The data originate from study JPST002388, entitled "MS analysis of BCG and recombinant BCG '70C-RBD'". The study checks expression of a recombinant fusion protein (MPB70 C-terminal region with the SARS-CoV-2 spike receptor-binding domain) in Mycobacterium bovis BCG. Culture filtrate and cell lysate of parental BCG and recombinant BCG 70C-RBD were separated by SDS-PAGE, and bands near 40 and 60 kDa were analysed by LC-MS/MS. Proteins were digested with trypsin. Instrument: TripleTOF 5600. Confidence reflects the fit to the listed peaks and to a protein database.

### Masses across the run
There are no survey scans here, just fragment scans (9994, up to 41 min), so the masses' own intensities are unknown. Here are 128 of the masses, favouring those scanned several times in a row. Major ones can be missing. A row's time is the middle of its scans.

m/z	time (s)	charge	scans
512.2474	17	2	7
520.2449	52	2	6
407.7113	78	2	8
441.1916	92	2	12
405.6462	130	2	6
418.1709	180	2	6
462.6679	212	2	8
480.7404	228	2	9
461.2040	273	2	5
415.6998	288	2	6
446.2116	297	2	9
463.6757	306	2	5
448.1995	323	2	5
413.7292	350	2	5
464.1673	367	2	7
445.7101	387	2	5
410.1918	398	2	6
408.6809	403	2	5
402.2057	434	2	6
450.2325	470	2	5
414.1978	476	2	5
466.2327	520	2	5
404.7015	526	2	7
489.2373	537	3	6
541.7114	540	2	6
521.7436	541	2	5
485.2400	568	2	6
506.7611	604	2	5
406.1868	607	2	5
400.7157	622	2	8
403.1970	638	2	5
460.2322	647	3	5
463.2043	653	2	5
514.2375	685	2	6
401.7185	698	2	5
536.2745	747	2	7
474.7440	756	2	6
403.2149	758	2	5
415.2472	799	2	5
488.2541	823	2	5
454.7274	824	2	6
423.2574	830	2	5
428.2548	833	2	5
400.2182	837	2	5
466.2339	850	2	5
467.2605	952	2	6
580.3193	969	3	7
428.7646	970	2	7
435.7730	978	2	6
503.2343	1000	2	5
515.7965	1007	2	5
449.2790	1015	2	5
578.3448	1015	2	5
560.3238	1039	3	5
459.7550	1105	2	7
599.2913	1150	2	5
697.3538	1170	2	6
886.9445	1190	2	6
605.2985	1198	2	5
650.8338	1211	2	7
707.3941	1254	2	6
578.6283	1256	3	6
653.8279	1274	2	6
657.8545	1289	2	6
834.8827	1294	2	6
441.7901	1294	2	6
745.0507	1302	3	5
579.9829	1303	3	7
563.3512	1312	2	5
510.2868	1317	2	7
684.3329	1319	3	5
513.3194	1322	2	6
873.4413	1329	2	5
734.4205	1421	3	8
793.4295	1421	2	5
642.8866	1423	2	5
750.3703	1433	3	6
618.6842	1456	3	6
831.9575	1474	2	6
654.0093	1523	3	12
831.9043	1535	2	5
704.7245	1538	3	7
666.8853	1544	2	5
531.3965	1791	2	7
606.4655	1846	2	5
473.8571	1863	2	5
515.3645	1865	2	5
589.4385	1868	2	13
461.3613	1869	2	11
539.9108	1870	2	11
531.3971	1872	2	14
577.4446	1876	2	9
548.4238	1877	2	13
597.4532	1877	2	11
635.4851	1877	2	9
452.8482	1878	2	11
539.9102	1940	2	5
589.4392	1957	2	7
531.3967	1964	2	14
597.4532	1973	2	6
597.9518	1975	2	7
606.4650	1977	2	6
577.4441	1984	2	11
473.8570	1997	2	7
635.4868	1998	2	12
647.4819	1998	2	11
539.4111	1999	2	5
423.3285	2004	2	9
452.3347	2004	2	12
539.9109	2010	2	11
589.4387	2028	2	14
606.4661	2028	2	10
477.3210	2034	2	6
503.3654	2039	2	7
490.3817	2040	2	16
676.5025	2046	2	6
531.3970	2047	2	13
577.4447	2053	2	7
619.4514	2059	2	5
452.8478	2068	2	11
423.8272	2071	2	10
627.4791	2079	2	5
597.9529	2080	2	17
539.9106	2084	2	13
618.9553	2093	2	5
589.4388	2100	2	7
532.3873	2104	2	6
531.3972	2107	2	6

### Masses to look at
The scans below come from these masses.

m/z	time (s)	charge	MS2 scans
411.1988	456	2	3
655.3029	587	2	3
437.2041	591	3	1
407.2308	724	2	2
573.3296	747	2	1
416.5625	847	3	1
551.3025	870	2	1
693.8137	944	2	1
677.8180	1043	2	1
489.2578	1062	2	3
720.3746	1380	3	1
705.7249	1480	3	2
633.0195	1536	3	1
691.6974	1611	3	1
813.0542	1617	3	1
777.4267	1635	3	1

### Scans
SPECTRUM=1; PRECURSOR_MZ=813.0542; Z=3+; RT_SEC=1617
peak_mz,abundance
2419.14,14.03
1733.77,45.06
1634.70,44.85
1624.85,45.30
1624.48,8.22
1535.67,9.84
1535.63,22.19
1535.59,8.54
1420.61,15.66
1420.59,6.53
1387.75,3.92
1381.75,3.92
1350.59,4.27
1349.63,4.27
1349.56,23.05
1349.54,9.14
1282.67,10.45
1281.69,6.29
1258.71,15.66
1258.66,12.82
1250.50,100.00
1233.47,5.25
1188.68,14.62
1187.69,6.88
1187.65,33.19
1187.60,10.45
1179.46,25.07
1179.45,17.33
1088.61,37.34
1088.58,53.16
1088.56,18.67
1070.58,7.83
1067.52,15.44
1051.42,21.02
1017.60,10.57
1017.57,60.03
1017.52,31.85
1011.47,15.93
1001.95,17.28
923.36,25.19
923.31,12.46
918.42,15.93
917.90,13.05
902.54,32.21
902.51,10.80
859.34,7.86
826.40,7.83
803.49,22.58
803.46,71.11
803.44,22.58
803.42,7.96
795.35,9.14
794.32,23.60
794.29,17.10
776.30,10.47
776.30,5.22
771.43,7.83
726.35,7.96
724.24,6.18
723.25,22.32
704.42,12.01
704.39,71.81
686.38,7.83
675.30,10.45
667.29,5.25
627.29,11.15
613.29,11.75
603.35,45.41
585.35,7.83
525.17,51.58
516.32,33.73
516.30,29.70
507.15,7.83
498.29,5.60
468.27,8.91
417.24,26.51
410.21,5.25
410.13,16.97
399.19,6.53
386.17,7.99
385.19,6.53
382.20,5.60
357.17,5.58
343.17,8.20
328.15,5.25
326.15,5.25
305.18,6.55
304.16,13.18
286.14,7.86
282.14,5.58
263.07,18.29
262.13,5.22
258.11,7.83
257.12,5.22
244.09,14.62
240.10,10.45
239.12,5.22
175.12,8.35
Best match: M[Oxidation]DFDPTAEQQAVADVVTSVLER, probability 99%
Peak assignments: 175.12 y1, 240.10 EQ-H2O internal, 257.12 QQ internal, 258.11 EQ internal, 263.07 b2, 286.14 y2-H2O, 304.16 y2, 357.17 AVAD internal, 386.17 EQQ internal, 399.19 PTAE internal, 410.13 b3, 417.24 y3, 498.29 y4-H2O, 507.15 b4-H2O, 516.32 y4, 525.17 b4, 585.35 y5-H2O, 603.35 y5, 686.38 y6-H2O, 704.39 y6, 723.25 b6, 724.24 b6 isotope, 776.30 b7-H2O, 794.29 b7, 803.46 y7, 859.34 b8-CH4SO, 902.54 y8, 923.36 b8, 1017.57 y9, 1051.42 b9, 1070.58 y10-H2O, 1088.58 y10, 1179.46 b10, 1187.65 y11, 1233.47 b11-NH3, 1250.50 b11, 1258.71 y12, 1349.56 b12, 1420.61 b13, 1535.63 b14, 1634.70 b15, 1733.77 b16

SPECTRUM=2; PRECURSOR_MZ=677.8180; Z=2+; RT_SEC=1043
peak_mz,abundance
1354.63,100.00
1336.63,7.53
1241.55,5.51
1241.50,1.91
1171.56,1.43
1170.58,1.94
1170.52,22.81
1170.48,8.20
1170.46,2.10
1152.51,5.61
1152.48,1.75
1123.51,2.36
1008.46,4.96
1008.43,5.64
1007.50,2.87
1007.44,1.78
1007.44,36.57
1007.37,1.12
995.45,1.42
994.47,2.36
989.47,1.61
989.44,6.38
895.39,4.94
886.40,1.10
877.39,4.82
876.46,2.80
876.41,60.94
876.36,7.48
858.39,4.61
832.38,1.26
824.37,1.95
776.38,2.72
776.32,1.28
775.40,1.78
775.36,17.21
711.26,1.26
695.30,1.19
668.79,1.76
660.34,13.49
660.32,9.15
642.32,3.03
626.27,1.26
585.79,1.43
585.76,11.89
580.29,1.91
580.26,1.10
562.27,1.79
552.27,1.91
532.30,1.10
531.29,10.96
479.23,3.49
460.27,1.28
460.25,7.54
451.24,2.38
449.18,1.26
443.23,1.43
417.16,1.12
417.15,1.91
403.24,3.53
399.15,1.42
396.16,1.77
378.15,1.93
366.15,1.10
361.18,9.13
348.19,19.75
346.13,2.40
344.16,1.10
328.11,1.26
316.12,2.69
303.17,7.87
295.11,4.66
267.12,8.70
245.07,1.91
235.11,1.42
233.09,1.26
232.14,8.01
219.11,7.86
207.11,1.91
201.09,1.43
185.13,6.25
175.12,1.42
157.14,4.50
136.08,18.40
Best match: LAYMTDEAVEGR, probability 99%
Peak assignments: 136.08 Imm-Y, 157.14 a2, 175.12 y1, 185.13 b2, 201.09 EA internal, 207.11 AY-CO internal, 232.14 y2, 233.09 MT internal, 235.11 AY internal, 245.07 DE internal, 267.12 YM-CO internal, 295.11 YM internal, 316.12 DEA internal, 344.16 y3-NH3, 348.19 b3, 361.18 y3, 366.15 AYM internal, 378.15 YMT-H2O internal, 396.16 YMT internal, 417.16 TDEA internal, 443.23 y4-NH3, 451.24 a4, 460.25 y4, 479.23 b4, 531.29 y5, 532.30 y5 isotope, 562.27 b5-H2O, 580.29 b5, 585.76 y10^2, 642.32 y6-H2O, 660.34 y6, 695.30 b6, 775.36 y7, 824.37 b7, 858.39 y8-H2O, 876.41 y8, 877.39 b8-H2O, 895.39 b8, 989.44 y9-H2O, 994.47 b9, 1007.44 y9, 1123.51 b10, 1152.51 y10-H2O, 1170.52 y10, 1241.55 y11, 1354.63 p

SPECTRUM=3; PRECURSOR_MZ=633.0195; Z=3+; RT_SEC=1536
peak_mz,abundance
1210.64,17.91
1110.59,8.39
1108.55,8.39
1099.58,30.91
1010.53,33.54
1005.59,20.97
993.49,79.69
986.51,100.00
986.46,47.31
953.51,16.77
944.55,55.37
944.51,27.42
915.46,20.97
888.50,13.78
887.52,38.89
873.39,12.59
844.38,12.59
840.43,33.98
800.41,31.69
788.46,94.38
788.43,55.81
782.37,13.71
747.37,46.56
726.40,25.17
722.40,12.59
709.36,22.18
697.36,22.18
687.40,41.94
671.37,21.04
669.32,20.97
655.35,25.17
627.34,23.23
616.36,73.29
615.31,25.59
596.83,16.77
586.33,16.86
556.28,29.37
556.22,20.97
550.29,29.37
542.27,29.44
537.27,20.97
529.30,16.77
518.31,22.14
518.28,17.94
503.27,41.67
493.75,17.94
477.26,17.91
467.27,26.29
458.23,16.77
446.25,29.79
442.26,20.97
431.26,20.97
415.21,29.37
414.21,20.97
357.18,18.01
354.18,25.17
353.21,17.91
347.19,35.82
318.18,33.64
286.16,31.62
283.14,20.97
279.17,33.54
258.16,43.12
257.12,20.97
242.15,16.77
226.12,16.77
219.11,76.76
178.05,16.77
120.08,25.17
Best match: VWQQLANLGVTALGVAEK, probability 99%
Peak assignments: 257.12 QQ internal, 258.16 a2, 286.16 b2, 347.19 y3, 357.18 GVAE internal, 414.21 b3, 446.25 y4, 503.27 y5, 529.30 y11^2, 542.27 b4, 556.28 WQQL internal, 586.33 y12^2, 616.36 y6, 627.34 p-NH3^3, 655.35 b5, 687.40 y7, 709.36 b6-NH3, 726.40 b6, 788.46 y8, 840.43 b7, 887.52 y9, 944.55 y10, 953.51 b8, 993.49 b9-NH3, 1010.53 b9, 1210.64 b11

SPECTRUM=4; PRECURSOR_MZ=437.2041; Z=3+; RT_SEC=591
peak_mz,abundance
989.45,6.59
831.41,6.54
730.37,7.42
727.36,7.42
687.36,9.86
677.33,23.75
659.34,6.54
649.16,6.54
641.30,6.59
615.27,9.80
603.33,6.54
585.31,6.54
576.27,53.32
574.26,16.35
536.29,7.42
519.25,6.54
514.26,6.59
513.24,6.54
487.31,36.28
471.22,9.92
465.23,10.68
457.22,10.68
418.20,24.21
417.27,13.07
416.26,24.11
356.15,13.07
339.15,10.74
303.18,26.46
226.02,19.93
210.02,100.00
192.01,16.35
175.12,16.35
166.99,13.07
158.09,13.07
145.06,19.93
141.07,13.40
Best match: SGASGTTATGTDAGR, probability 99%
Peak assignments: 145.06 b2, 158.09 y1-NH3, 175.12 y1, 303.18 y3, 418.20 y4, 519.25 y5, 576.27 y6, 615.27 b8-H2O, 677.33 y7

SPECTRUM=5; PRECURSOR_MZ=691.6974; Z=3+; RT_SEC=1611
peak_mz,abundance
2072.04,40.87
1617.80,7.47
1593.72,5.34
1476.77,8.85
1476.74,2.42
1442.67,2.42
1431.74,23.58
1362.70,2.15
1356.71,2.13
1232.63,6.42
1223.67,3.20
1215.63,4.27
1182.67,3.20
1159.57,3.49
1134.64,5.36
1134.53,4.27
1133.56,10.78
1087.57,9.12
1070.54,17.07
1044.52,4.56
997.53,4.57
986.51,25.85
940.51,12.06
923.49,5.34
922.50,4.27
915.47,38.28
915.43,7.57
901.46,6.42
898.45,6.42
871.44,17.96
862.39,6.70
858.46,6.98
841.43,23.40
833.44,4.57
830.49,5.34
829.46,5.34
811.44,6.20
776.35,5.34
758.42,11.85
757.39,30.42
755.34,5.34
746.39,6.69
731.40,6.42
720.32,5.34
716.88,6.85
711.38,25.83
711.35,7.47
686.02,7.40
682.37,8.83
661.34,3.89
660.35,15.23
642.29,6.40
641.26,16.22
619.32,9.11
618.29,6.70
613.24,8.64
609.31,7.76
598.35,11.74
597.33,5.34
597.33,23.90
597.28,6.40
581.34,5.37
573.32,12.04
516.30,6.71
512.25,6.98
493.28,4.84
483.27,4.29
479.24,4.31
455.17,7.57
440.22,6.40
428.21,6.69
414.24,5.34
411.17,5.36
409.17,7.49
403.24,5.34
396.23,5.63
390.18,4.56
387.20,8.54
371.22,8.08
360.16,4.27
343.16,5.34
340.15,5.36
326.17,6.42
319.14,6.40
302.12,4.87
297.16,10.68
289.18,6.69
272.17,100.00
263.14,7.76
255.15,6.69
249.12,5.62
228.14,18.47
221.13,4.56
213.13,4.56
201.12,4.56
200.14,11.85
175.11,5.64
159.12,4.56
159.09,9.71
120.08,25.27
Best match: NLSVALNEVFAGFNPLDPR, probability 99%
Peak assignments: 120.08 Imm-F, 200.14 a2, 201.12 LS internal, 228.14 b2, 255.15 y2-NH3, 272.17 y2, 297.16 b3-H2O, 319.14 GFN internal, 326.17 PLD internal, 343.16 NEV internal, 387.20 y3, 390.18 AGFN internal, 396.23 b4-H2O, 414.24 b4, 428.21 ALNE internal, 440.22 NPLD internal, 483.27 y4-NH3, 581.34 b6-NH3, 597.33 y5, 598.35 b6, 686.02 p-NH3^3, 711.38 y6, 841.43 b8, 858.46 y7, 871.44 y16-NH3^2, 898.45 y8-NH3, 915.47 y8, 922.50 b9-H2O, 923.49 y17^2, 940.51 b9, 986.51 y9, 1070.54 b10-NH3, 1087.57 b10, 1133.56 y10, 1215.63 b12, 1232.63 y11, 1362.70 b13, 1476.74 b14

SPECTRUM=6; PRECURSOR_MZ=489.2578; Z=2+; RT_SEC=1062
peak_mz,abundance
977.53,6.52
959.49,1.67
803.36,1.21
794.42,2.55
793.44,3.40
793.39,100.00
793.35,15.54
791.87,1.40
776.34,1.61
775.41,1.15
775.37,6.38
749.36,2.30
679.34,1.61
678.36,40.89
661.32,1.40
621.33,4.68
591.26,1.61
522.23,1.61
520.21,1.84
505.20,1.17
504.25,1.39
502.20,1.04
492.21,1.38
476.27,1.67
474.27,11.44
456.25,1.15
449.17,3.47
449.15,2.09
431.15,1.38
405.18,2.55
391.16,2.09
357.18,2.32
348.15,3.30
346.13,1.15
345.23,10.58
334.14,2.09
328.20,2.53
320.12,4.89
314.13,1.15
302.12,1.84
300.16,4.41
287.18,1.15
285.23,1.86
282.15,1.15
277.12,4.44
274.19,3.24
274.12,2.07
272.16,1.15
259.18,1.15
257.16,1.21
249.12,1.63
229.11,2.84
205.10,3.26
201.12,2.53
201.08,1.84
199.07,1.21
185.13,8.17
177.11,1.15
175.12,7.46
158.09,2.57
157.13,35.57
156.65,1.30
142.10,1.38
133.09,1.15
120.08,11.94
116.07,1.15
Best match: AIDGFEAVR, probability 99%
Peak assignments: 120.08 Imm-F, 157.13 a2, 158.09 y1-NH3, 175.12 y1, 177.11 GF-CO internal, 185.13 b2, 201.08 EA internal, 201.12 ID-CO internal, 205.10 GF internal, 229.11 ID internal, 249.12 FE-CO internal, 257.16 y2-NH3, 272.16 a3, 274.19 y2, 277.12 FE internal, 282.15 b3-H2O, 300.16 b3, 320.12 DGF internal, 328.20 y3-NH3, 334.14 GFE internal, 345.23 y3, 348.15 FEA internal, 357.18 b4, 405.18 GFEA internal, 449.17 DGFE internal, 456.25 y4-H2O, 474.27 y4, 504.25 b5, 621.33 y5, 661.32 y6-NH3, 678.36 y6, 775.37 y7-H2O, 776.34 y7-NH3, 793.39 y7, 803.36 b8

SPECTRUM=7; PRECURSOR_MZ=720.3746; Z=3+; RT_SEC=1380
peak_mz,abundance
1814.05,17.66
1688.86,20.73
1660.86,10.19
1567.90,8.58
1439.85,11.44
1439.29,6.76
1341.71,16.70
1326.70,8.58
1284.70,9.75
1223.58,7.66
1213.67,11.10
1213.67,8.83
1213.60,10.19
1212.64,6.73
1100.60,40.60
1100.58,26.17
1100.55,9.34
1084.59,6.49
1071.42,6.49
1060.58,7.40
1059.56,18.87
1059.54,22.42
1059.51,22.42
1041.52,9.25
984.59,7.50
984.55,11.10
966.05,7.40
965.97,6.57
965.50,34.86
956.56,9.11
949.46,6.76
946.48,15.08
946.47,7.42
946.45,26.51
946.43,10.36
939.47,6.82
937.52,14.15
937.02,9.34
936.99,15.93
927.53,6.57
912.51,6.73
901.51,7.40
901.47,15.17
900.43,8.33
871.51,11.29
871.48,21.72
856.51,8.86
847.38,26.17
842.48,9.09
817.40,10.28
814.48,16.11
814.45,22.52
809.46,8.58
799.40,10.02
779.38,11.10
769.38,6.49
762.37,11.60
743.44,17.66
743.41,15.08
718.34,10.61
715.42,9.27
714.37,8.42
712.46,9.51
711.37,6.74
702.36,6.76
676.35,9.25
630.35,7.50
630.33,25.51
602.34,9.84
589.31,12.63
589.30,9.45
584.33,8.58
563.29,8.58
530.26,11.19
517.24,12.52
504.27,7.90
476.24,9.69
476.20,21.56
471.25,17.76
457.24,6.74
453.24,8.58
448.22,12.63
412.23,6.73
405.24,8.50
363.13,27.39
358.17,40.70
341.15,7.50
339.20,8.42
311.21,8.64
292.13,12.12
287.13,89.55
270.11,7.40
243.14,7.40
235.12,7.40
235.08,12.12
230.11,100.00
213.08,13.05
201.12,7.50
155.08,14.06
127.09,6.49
Best match: M[Oxidation]SQIIEEVLPGHPAGILAGPN, probability 99%
Peak assignments: 127.09 PG-CO internal, 155.08 PG internal, 213.08 y2-NH3, 230.11 y2, 235.08 b2, 235.12 HP internal, 270.11 y3-NH3, 287.13 y3, 339.20 PAGI internal, 341.15 y4-NH3, 358.17 y4, 363.13 b3, 471.25 y5, 517.24 PGHPAG internal, 584.33 y6, 589.30 b5, 714.37 p-H2O^3, 718.34 b6, 779.38 b15-H2O^2, 809.46 y9, 847.38 b7, 901.47 b17^2, 936.99 b18^2, 946.45 b8, 965.50 b19^2, 1041.52 b9-H2O, 1059.54 b9, 1100.58 y12, 1213.60 b11, 1213.67 y13, 1660.86 a16, 1688.86 b16

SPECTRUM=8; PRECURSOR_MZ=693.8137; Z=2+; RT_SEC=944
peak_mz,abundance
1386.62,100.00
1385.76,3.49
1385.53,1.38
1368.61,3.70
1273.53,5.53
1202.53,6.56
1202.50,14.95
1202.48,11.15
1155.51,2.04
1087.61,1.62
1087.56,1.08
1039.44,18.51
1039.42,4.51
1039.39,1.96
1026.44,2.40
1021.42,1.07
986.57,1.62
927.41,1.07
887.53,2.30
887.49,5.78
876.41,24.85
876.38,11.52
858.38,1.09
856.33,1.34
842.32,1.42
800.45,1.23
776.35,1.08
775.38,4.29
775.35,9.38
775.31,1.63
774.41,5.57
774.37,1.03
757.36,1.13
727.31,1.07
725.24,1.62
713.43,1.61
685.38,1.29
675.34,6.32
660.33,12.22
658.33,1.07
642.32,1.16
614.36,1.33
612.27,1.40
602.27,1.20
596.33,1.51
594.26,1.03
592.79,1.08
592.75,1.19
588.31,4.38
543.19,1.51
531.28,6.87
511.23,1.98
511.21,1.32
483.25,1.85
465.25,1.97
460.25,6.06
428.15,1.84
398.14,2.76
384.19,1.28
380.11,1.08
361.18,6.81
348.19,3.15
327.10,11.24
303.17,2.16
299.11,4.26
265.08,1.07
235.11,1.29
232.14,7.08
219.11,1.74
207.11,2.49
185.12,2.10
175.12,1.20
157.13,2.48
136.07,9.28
Compared with scan 2, the neutral mass is about 31.99 Da heavier. Shared peaks include that scan's y1, y2, y3, y4, y5, y6, y7 and y8. Shifted by that mass: that scan's b4 to 511.23, b5 to 612.27, b9 to 1026.44, b10 to 1155.51, y9 to 1039.44.
Best match: LAYM[Dioxidation]TDEAVEGR, probability 90%
Peak assignments: 136.07 Imm-Y, 157.13 a2, 175.12 y1, 185.12 b2, 232.14 y2, 348.19 b3, 361.18 y3, 380.11 M[Dioxidation]TD internal, 398.14 AYM[Dioxidation] internal, 428.15 YM[Dioxidation]T internal, 460.25 y4, 511.21 y9-H2O^2, 511.23 b4, 531.28 y5, 592.75 y10-H2O^2, 594.26 b5-H2O, 612.27 b5, 642.32 y6-H2O, 660.33 y6, 727.31 b6, 757.36 y7-H2O, 775.35 y7, 776.35 y7 isotope, 856.33 b7, 858.38 y8-H2O, 876.41 y8, 1021.42 y9-H2O, 1026.44 b9, 1039.44 y9, 1155.51 b10, 1202.50 y10, 1273.53 y11, 1386.62 p

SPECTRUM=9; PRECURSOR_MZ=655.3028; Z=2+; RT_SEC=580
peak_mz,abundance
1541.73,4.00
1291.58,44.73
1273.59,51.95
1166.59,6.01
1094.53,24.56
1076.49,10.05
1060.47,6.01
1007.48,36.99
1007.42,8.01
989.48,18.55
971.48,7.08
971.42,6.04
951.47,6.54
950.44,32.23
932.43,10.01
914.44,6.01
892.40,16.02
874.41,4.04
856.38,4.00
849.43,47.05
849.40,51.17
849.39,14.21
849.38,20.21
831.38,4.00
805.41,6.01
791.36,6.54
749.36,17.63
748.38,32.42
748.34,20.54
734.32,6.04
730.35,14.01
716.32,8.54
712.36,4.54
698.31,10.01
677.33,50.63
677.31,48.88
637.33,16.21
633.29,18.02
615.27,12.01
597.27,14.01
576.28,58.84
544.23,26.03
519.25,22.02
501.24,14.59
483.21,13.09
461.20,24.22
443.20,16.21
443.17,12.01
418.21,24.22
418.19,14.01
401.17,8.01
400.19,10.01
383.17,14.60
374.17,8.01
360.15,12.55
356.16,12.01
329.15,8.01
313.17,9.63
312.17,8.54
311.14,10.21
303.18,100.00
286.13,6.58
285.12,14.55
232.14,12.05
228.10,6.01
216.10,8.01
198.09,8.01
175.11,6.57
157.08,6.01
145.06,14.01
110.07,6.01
Same neutral mass as scan 4, in a different charge state and at about the same time. Recurring here: scan 4's b2, y1, y3, y4, y5 and y6.
Best match: SGASGTTATGTDAGR, probability 99%
Peak assignments: 145.06 b2, 175.11 y1, 198.09 b3-H2O, 216.10 b3, 232.14 y2, 285.12 b4-H2O, 303.18 y3, 360.15 b5, 400.19 y4-H2O, 401.17 y4-NH3, 418.21 y4, 443.20 b6-H2O, 461.20 b6, 501.24 y5-H2O, 519.25 y5, 544.23 b7-H2O, 576.28 y6, 615.27 b8-H2O, 633.29 b8, 677.31 y7, 716.32 b9-H2O, 730.35 y8-H2O, 734.32 b9, 748.34 y8, 791.36 b10, 831.38 y9-H2O, 849.40 y9, 874.41 b11-H2O, 892.40 b11, 932.43 y10-H2O, 950.44 y10, 989.48 y11-H2O, 1007.42 b12, 1007.48 y11, 1060.47 b13-H2O, 1076.49 y12-H2O, 1094.53 y12

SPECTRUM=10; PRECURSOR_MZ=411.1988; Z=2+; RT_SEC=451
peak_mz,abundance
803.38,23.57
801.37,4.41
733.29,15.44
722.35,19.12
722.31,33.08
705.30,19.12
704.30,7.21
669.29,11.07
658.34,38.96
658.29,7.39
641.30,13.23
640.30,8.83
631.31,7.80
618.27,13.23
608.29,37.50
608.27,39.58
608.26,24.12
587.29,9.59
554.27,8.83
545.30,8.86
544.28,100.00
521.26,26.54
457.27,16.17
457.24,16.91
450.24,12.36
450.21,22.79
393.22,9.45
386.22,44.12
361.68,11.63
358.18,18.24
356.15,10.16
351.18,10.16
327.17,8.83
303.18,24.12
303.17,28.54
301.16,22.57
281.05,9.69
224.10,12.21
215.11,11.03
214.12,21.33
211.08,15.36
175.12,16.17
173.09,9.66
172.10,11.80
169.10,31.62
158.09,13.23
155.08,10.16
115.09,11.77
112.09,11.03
Best match: VNSAM[Oxidation]AGR, probability 99%
Peak assignments: 112.09 Imm-R-NH3, 158.09 y1-NH3, 175.12 y1, 214.12 b2, 215.11 y2-NH3, 301.16 b3, 303.18 y3, 361.68 y7^2, 450.21 y4, 521.26 y5, 544.28 y6-CH4SO, 545.30 y6-CH4SO isotope, 608.27 y6, 704.30 y7-H2O, 705.30 y7-NH3, 722.31 y7

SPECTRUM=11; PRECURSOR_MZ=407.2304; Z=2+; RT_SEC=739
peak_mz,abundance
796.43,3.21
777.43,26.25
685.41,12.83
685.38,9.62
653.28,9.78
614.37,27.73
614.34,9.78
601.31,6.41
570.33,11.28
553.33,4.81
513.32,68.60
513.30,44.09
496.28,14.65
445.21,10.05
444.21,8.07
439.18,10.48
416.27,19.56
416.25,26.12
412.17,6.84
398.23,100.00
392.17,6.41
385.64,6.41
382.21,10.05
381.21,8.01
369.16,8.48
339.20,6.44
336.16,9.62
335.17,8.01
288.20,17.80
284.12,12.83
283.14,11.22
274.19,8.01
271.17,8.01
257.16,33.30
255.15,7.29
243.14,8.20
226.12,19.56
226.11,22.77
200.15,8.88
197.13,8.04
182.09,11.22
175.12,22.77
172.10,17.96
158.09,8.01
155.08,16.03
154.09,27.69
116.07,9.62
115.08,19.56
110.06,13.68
Best match: QATPQLR, probability 99%
Peak assignments: 158.09 y1-NH3, 172.10 a2, 175.12 y1, 182.09 b2-H2O, 226.12 PQ internal, 257.16 y4^2, 271.17 y2-NH3, 283.14 b3-H2O, 284.12 b3-NH3, 288.20 y2, 339.20 PQL internal, 398.23 p-H2O^2, 416.27 y3, 496.28 y4-NH3, 513.32 y4, 614.37 y5, 685.41 y6

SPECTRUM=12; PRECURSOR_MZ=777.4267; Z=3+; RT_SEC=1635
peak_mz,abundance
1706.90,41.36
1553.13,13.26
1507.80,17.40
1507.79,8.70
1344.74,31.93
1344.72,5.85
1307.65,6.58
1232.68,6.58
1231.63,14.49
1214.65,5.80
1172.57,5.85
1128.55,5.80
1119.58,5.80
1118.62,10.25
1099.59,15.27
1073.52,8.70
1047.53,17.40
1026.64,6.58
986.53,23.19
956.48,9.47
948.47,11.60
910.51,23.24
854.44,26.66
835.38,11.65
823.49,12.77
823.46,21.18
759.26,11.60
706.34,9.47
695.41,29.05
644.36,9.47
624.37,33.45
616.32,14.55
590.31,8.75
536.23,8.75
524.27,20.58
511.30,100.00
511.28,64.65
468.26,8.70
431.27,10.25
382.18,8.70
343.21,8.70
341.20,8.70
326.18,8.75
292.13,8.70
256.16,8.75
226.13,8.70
Best match: TPFTSTAELVALLYQAIPAPAR, probability 99%
Peak assignments: 256.16 y5^2, 292.13 YQ internal, 326.18 y3-NH3, 343.21 y3, 511.30 y5, 624.37 y6, 695.41 y7, 706.34 b7, 823.49 y8, 835.38 b8, 948.47 b9, 986.53 y9, 1047.53 b10, 1099.59 y10, 1231.63 b12, 1344.74 b13, 1507.80 b14, 1706.90 b16

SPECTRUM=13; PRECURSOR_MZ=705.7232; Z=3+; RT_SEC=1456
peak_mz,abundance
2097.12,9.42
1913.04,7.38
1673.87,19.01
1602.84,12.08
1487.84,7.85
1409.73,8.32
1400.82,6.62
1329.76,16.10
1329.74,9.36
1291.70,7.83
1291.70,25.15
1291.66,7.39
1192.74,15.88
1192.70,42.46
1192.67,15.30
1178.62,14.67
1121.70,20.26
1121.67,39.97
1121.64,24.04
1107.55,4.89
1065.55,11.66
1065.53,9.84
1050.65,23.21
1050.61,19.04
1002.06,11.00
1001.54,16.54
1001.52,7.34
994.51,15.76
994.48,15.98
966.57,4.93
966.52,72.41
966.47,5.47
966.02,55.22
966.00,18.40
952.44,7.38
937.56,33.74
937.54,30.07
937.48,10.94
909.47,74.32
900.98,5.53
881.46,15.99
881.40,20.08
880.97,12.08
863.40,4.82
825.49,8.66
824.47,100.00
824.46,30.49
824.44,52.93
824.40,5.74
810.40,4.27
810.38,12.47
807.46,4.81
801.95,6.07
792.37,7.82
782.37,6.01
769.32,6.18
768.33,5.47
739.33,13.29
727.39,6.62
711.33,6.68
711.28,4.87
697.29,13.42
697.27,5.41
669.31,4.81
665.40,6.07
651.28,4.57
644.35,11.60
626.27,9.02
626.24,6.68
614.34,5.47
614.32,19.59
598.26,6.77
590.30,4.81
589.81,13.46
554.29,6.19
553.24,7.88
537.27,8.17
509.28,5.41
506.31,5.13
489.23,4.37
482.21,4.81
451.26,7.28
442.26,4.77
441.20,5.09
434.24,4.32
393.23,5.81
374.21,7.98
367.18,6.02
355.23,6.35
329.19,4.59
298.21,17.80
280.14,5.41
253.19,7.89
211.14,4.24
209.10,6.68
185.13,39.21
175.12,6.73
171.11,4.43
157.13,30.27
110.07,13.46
Best match: LALGSADSAHAAILPLYYLR, probability 99%
Peak assignments: 110.07 Imm-H, 157.13 a2, 171.11 LG internal, 175.12 y1, 185.13 b2, 209.10 AH internal, 280.14 AHA internal, 298.21 b3, 329.19 ALGS internal, 355.23 b4, 367.18 SAHA internal, 374.21 PLY internal, 393.23 HAAI internal, 434.24 y3-NH3, 442.26 b5, 451.26 y3, 537.27 PLYY internal, 589.81 b13^2, 614.32 y4, 644.35 y18^3, 665.40 y11^2, 727.39 y5, 801.95 y14^2, 807.46 y6-NH3, 824.46 y6, 880.97 y16^2, 881.46 y16^2 isotope, 900.98 y17-NH3^2, 909.47 y17^2, 937.56 y7, 966.02 y18^2, 966.52 y18^2 isotope, 994.51 b11, 1001.54 y19^2, 1002.06 y19^2 isotope, 1050.65 y8, 1065.53 b12, 1121.67 y9, 1178.62 b13, 1192.70 y10, 1291.70 b14, 1329.76 y11, 1400.82 y12, 1487.84 y13, 1602.84 y14, 1673.87 y15, 1913.04 y18-H2O

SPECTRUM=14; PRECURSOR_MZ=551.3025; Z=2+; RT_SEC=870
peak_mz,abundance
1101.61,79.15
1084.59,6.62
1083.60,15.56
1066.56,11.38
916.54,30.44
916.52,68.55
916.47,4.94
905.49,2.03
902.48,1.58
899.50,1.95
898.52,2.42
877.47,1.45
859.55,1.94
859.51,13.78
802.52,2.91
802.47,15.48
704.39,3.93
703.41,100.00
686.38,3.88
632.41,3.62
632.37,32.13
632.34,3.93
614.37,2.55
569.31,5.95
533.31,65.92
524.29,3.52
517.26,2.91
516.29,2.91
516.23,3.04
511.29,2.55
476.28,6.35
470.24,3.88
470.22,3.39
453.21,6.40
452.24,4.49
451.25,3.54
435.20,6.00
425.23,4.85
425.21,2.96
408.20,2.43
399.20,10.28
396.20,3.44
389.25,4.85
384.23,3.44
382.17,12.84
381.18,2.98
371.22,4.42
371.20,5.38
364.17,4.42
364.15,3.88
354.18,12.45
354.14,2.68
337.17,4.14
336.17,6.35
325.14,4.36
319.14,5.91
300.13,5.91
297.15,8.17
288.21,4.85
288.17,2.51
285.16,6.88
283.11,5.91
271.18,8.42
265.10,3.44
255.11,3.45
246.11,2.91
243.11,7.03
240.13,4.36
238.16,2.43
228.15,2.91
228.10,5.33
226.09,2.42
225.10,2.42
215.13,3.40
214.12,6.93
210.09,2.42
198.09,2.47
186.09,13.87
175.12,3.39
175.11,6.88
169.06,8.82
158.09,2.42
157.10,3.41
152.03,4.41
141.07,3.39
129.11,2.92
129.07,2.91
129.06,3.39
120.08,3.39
Best match: GQGGVAVGSTLR, probability 99%
Peak assignments: 157.10 GV internal, 158.09 a2, 169.06 b2-NH3, 175.12 y1, 186.09 b2, 214.12 GGV internal, 225.10 b3-H2O, 226.09 b3-NH3, 228.10 GST-H2O internal, 243.11 b3, 246.11 GST internal, 271.18 y2-NH3, 283.11 b4-NH3, 285.16 GGVA internal, 288.21 y2, 300.13 b4, 371.20 a5, 381.18 b5-H2O, 382.17 b5-NH3, 389.25 y3, 399.20 b5, 452.24 b6-H2O, 453.21 b6-NH3, 470.24 b6, 476.28 y4, 516.29 y5-NH3, 533.31 y5, 569.31 b7, 614.37 y6-H2O, 632.37 y6, 686.38 y7-NH3, 703.41 y7, 802.47 y8, 859.51 y9, 898.52 y10-H2O, 899.50 y10-NH3, 916.52 y10, 1101.61 p

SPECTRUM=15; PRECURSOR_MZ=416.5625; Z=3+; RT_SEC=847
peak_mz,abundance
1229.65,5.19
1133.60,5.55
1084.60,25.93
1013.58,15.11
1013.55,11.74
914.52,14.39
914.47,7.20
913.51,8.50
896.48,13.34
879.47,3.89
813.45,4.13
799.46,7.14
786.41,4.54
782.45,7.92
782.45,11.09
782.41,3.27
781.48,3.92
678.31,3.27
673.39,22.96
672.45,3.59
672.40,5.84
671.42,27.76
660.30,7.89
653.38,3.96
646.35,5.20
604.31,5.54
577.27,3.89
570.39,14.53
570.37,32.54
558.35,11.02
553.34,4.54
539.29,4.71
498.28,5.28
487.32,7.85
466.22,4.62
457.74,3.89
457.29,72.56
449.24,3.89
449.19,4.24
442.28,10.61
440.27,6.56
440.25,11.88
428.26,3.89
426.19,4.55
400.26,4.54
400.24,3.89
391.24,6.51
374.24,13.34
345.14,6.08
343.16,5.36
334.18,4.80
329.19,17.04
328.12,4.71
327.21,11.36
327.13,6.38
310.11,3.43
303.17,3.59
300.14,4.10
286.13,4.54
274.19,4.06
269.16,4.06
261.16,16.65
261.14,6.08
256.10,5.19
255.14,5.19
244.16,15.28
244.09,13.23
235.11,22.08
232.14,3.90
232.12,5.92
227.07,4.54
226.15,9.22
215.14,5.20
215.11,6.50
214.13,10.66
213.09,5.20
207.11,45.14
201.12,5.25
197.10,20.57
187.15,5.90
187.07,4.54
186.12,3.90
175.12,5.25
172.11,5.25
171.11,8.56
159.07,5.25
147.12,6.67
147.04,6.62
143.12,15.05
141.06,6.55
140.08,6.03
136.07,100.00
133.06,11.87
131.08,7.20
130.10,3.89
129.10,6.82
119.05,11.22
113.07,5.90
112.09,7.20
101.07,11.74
Best match: YAVDQTIGRPK, probability 99%
Peak assignments: 101.07 Imm-Q, 112.09 Imm-R-NH3, 129.10 y1-H2O, 136.07 Imm-Y, 143.12 AV-CO internal, 147.12 y1, 171.11 AV internal, 207.11 a2, 214.13 GR internal, 215.11 VD internal, 215.14 TI internal, 226.15 y2-H2O, 235.11 b2, 244.09 DQ internal, 244.16 y2, 286.13 AVD internal, 327.21 y6-H2O^2, 334.18 b3, 343.16 VDQ internal, 391.24 y7-H2O^2, 400.24 y7^2, 400.26 y3, 428.26 TIGR internal, 440.25 y4-NH3, 449.19 b4, 449.24 y8-NH3^2, 457.29 y4, 457.74 y8^2, 498.28 y9-H2O^2, 553.34 y5-NH3, 570.37 y5, 577.27 b5, 660.30 b6-H2O, 671.42 y6, 678.31 b6, 781.48 y7-H2O, 782.45 y7-NH3, 799.46 y7, 896.48 y8-H2O, 914.52 y8, 1013.58 y9, 1084.60 y10
Further peaks fit a co-eluting peptide: GTDALIGGK [z=2] - 261.16 y3, 345.14 b4, 374.24 y4, 487.32 y5, 558.35 y6, 673.39 y7

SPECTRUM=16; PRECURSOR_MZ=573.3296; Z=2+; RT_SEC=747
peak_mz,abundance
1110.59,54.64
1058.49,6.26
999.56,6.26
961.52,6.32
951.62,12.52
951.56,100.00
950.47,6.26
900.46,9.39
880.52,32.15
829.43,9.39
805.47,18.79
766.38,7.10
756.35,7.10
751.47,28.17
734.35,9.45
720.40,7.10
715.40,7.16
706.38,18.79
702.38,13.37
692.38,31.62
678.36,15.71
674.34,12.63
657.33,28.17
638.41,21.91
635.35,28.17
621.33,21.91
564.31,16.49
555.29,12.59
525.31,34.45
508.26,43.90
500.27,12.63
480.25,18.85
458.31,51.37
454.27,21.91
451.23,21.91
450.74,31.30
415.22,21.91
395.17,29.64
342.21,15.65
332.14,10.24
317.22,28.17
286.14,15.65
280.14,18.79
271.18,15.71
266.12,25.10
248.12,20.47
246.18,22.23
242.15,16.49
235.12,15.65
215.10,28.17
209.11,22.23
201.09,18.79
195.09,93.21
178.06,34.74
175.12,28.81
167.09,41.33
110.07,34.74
Best match: GHAELIAHAVK, probability 90%
Peak assignments: 110.07 Imm-H, 167.09 a2, 195.09 b2, 209.11 HA internal, 246.18 y2, 248.12 b3-H2O, 266.12 b3, 280.14 AHA internal, 317.22 y3, 395.17 b4, 415.22 b8^2, 450.74 b9^2, 451.23 HAEL internal, 454.27 y4, 480.25 a5, 500.27 b10^2, 508.26 b5, 525.31 y5, 564.31 p-H2O^2, 621.33 b6, 638.41 y6, 674.34 b7-H2O, 692.38 b7, 751.47 y7, 829.43 b8, 880.52 y8, 900.46 b9, 951.56 y9, 999.56 b10

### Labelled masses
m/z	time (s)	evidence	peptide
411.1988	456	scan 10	VNSAM[Oxidation]AGR
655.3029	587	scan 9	SGASGTTATGTDAGR
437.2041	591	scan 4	SGASGTTATGTDAGR
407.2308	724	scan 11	QATPQLR
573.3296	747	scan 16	GHAELIAHAVK
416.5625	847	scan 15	YAVDQTIGRPK
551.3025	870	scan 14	GQGGVAVGSTLR
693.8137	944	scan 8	LAYM[Dioxidation]TDEAVEGR
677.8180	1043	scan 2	LAYMTDEAVEGR
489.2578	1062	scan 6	AIDGFEAVR
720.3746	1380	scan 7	M[Oxidation]SQIIEEVLPGHPAGILAGPN
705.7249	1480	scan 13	LALGSADSAHAAILPLYYLR
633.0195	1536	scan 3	VWQQLANLGVTALGVAEK
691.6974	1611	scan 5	NLSVALNEVFAGFNPLDPR
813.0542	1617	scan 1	M[Oxidation]DFDPTAEQQAVADVVTSVLER
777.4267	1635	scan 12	TPFTSTAELVALLYQAIPAPAR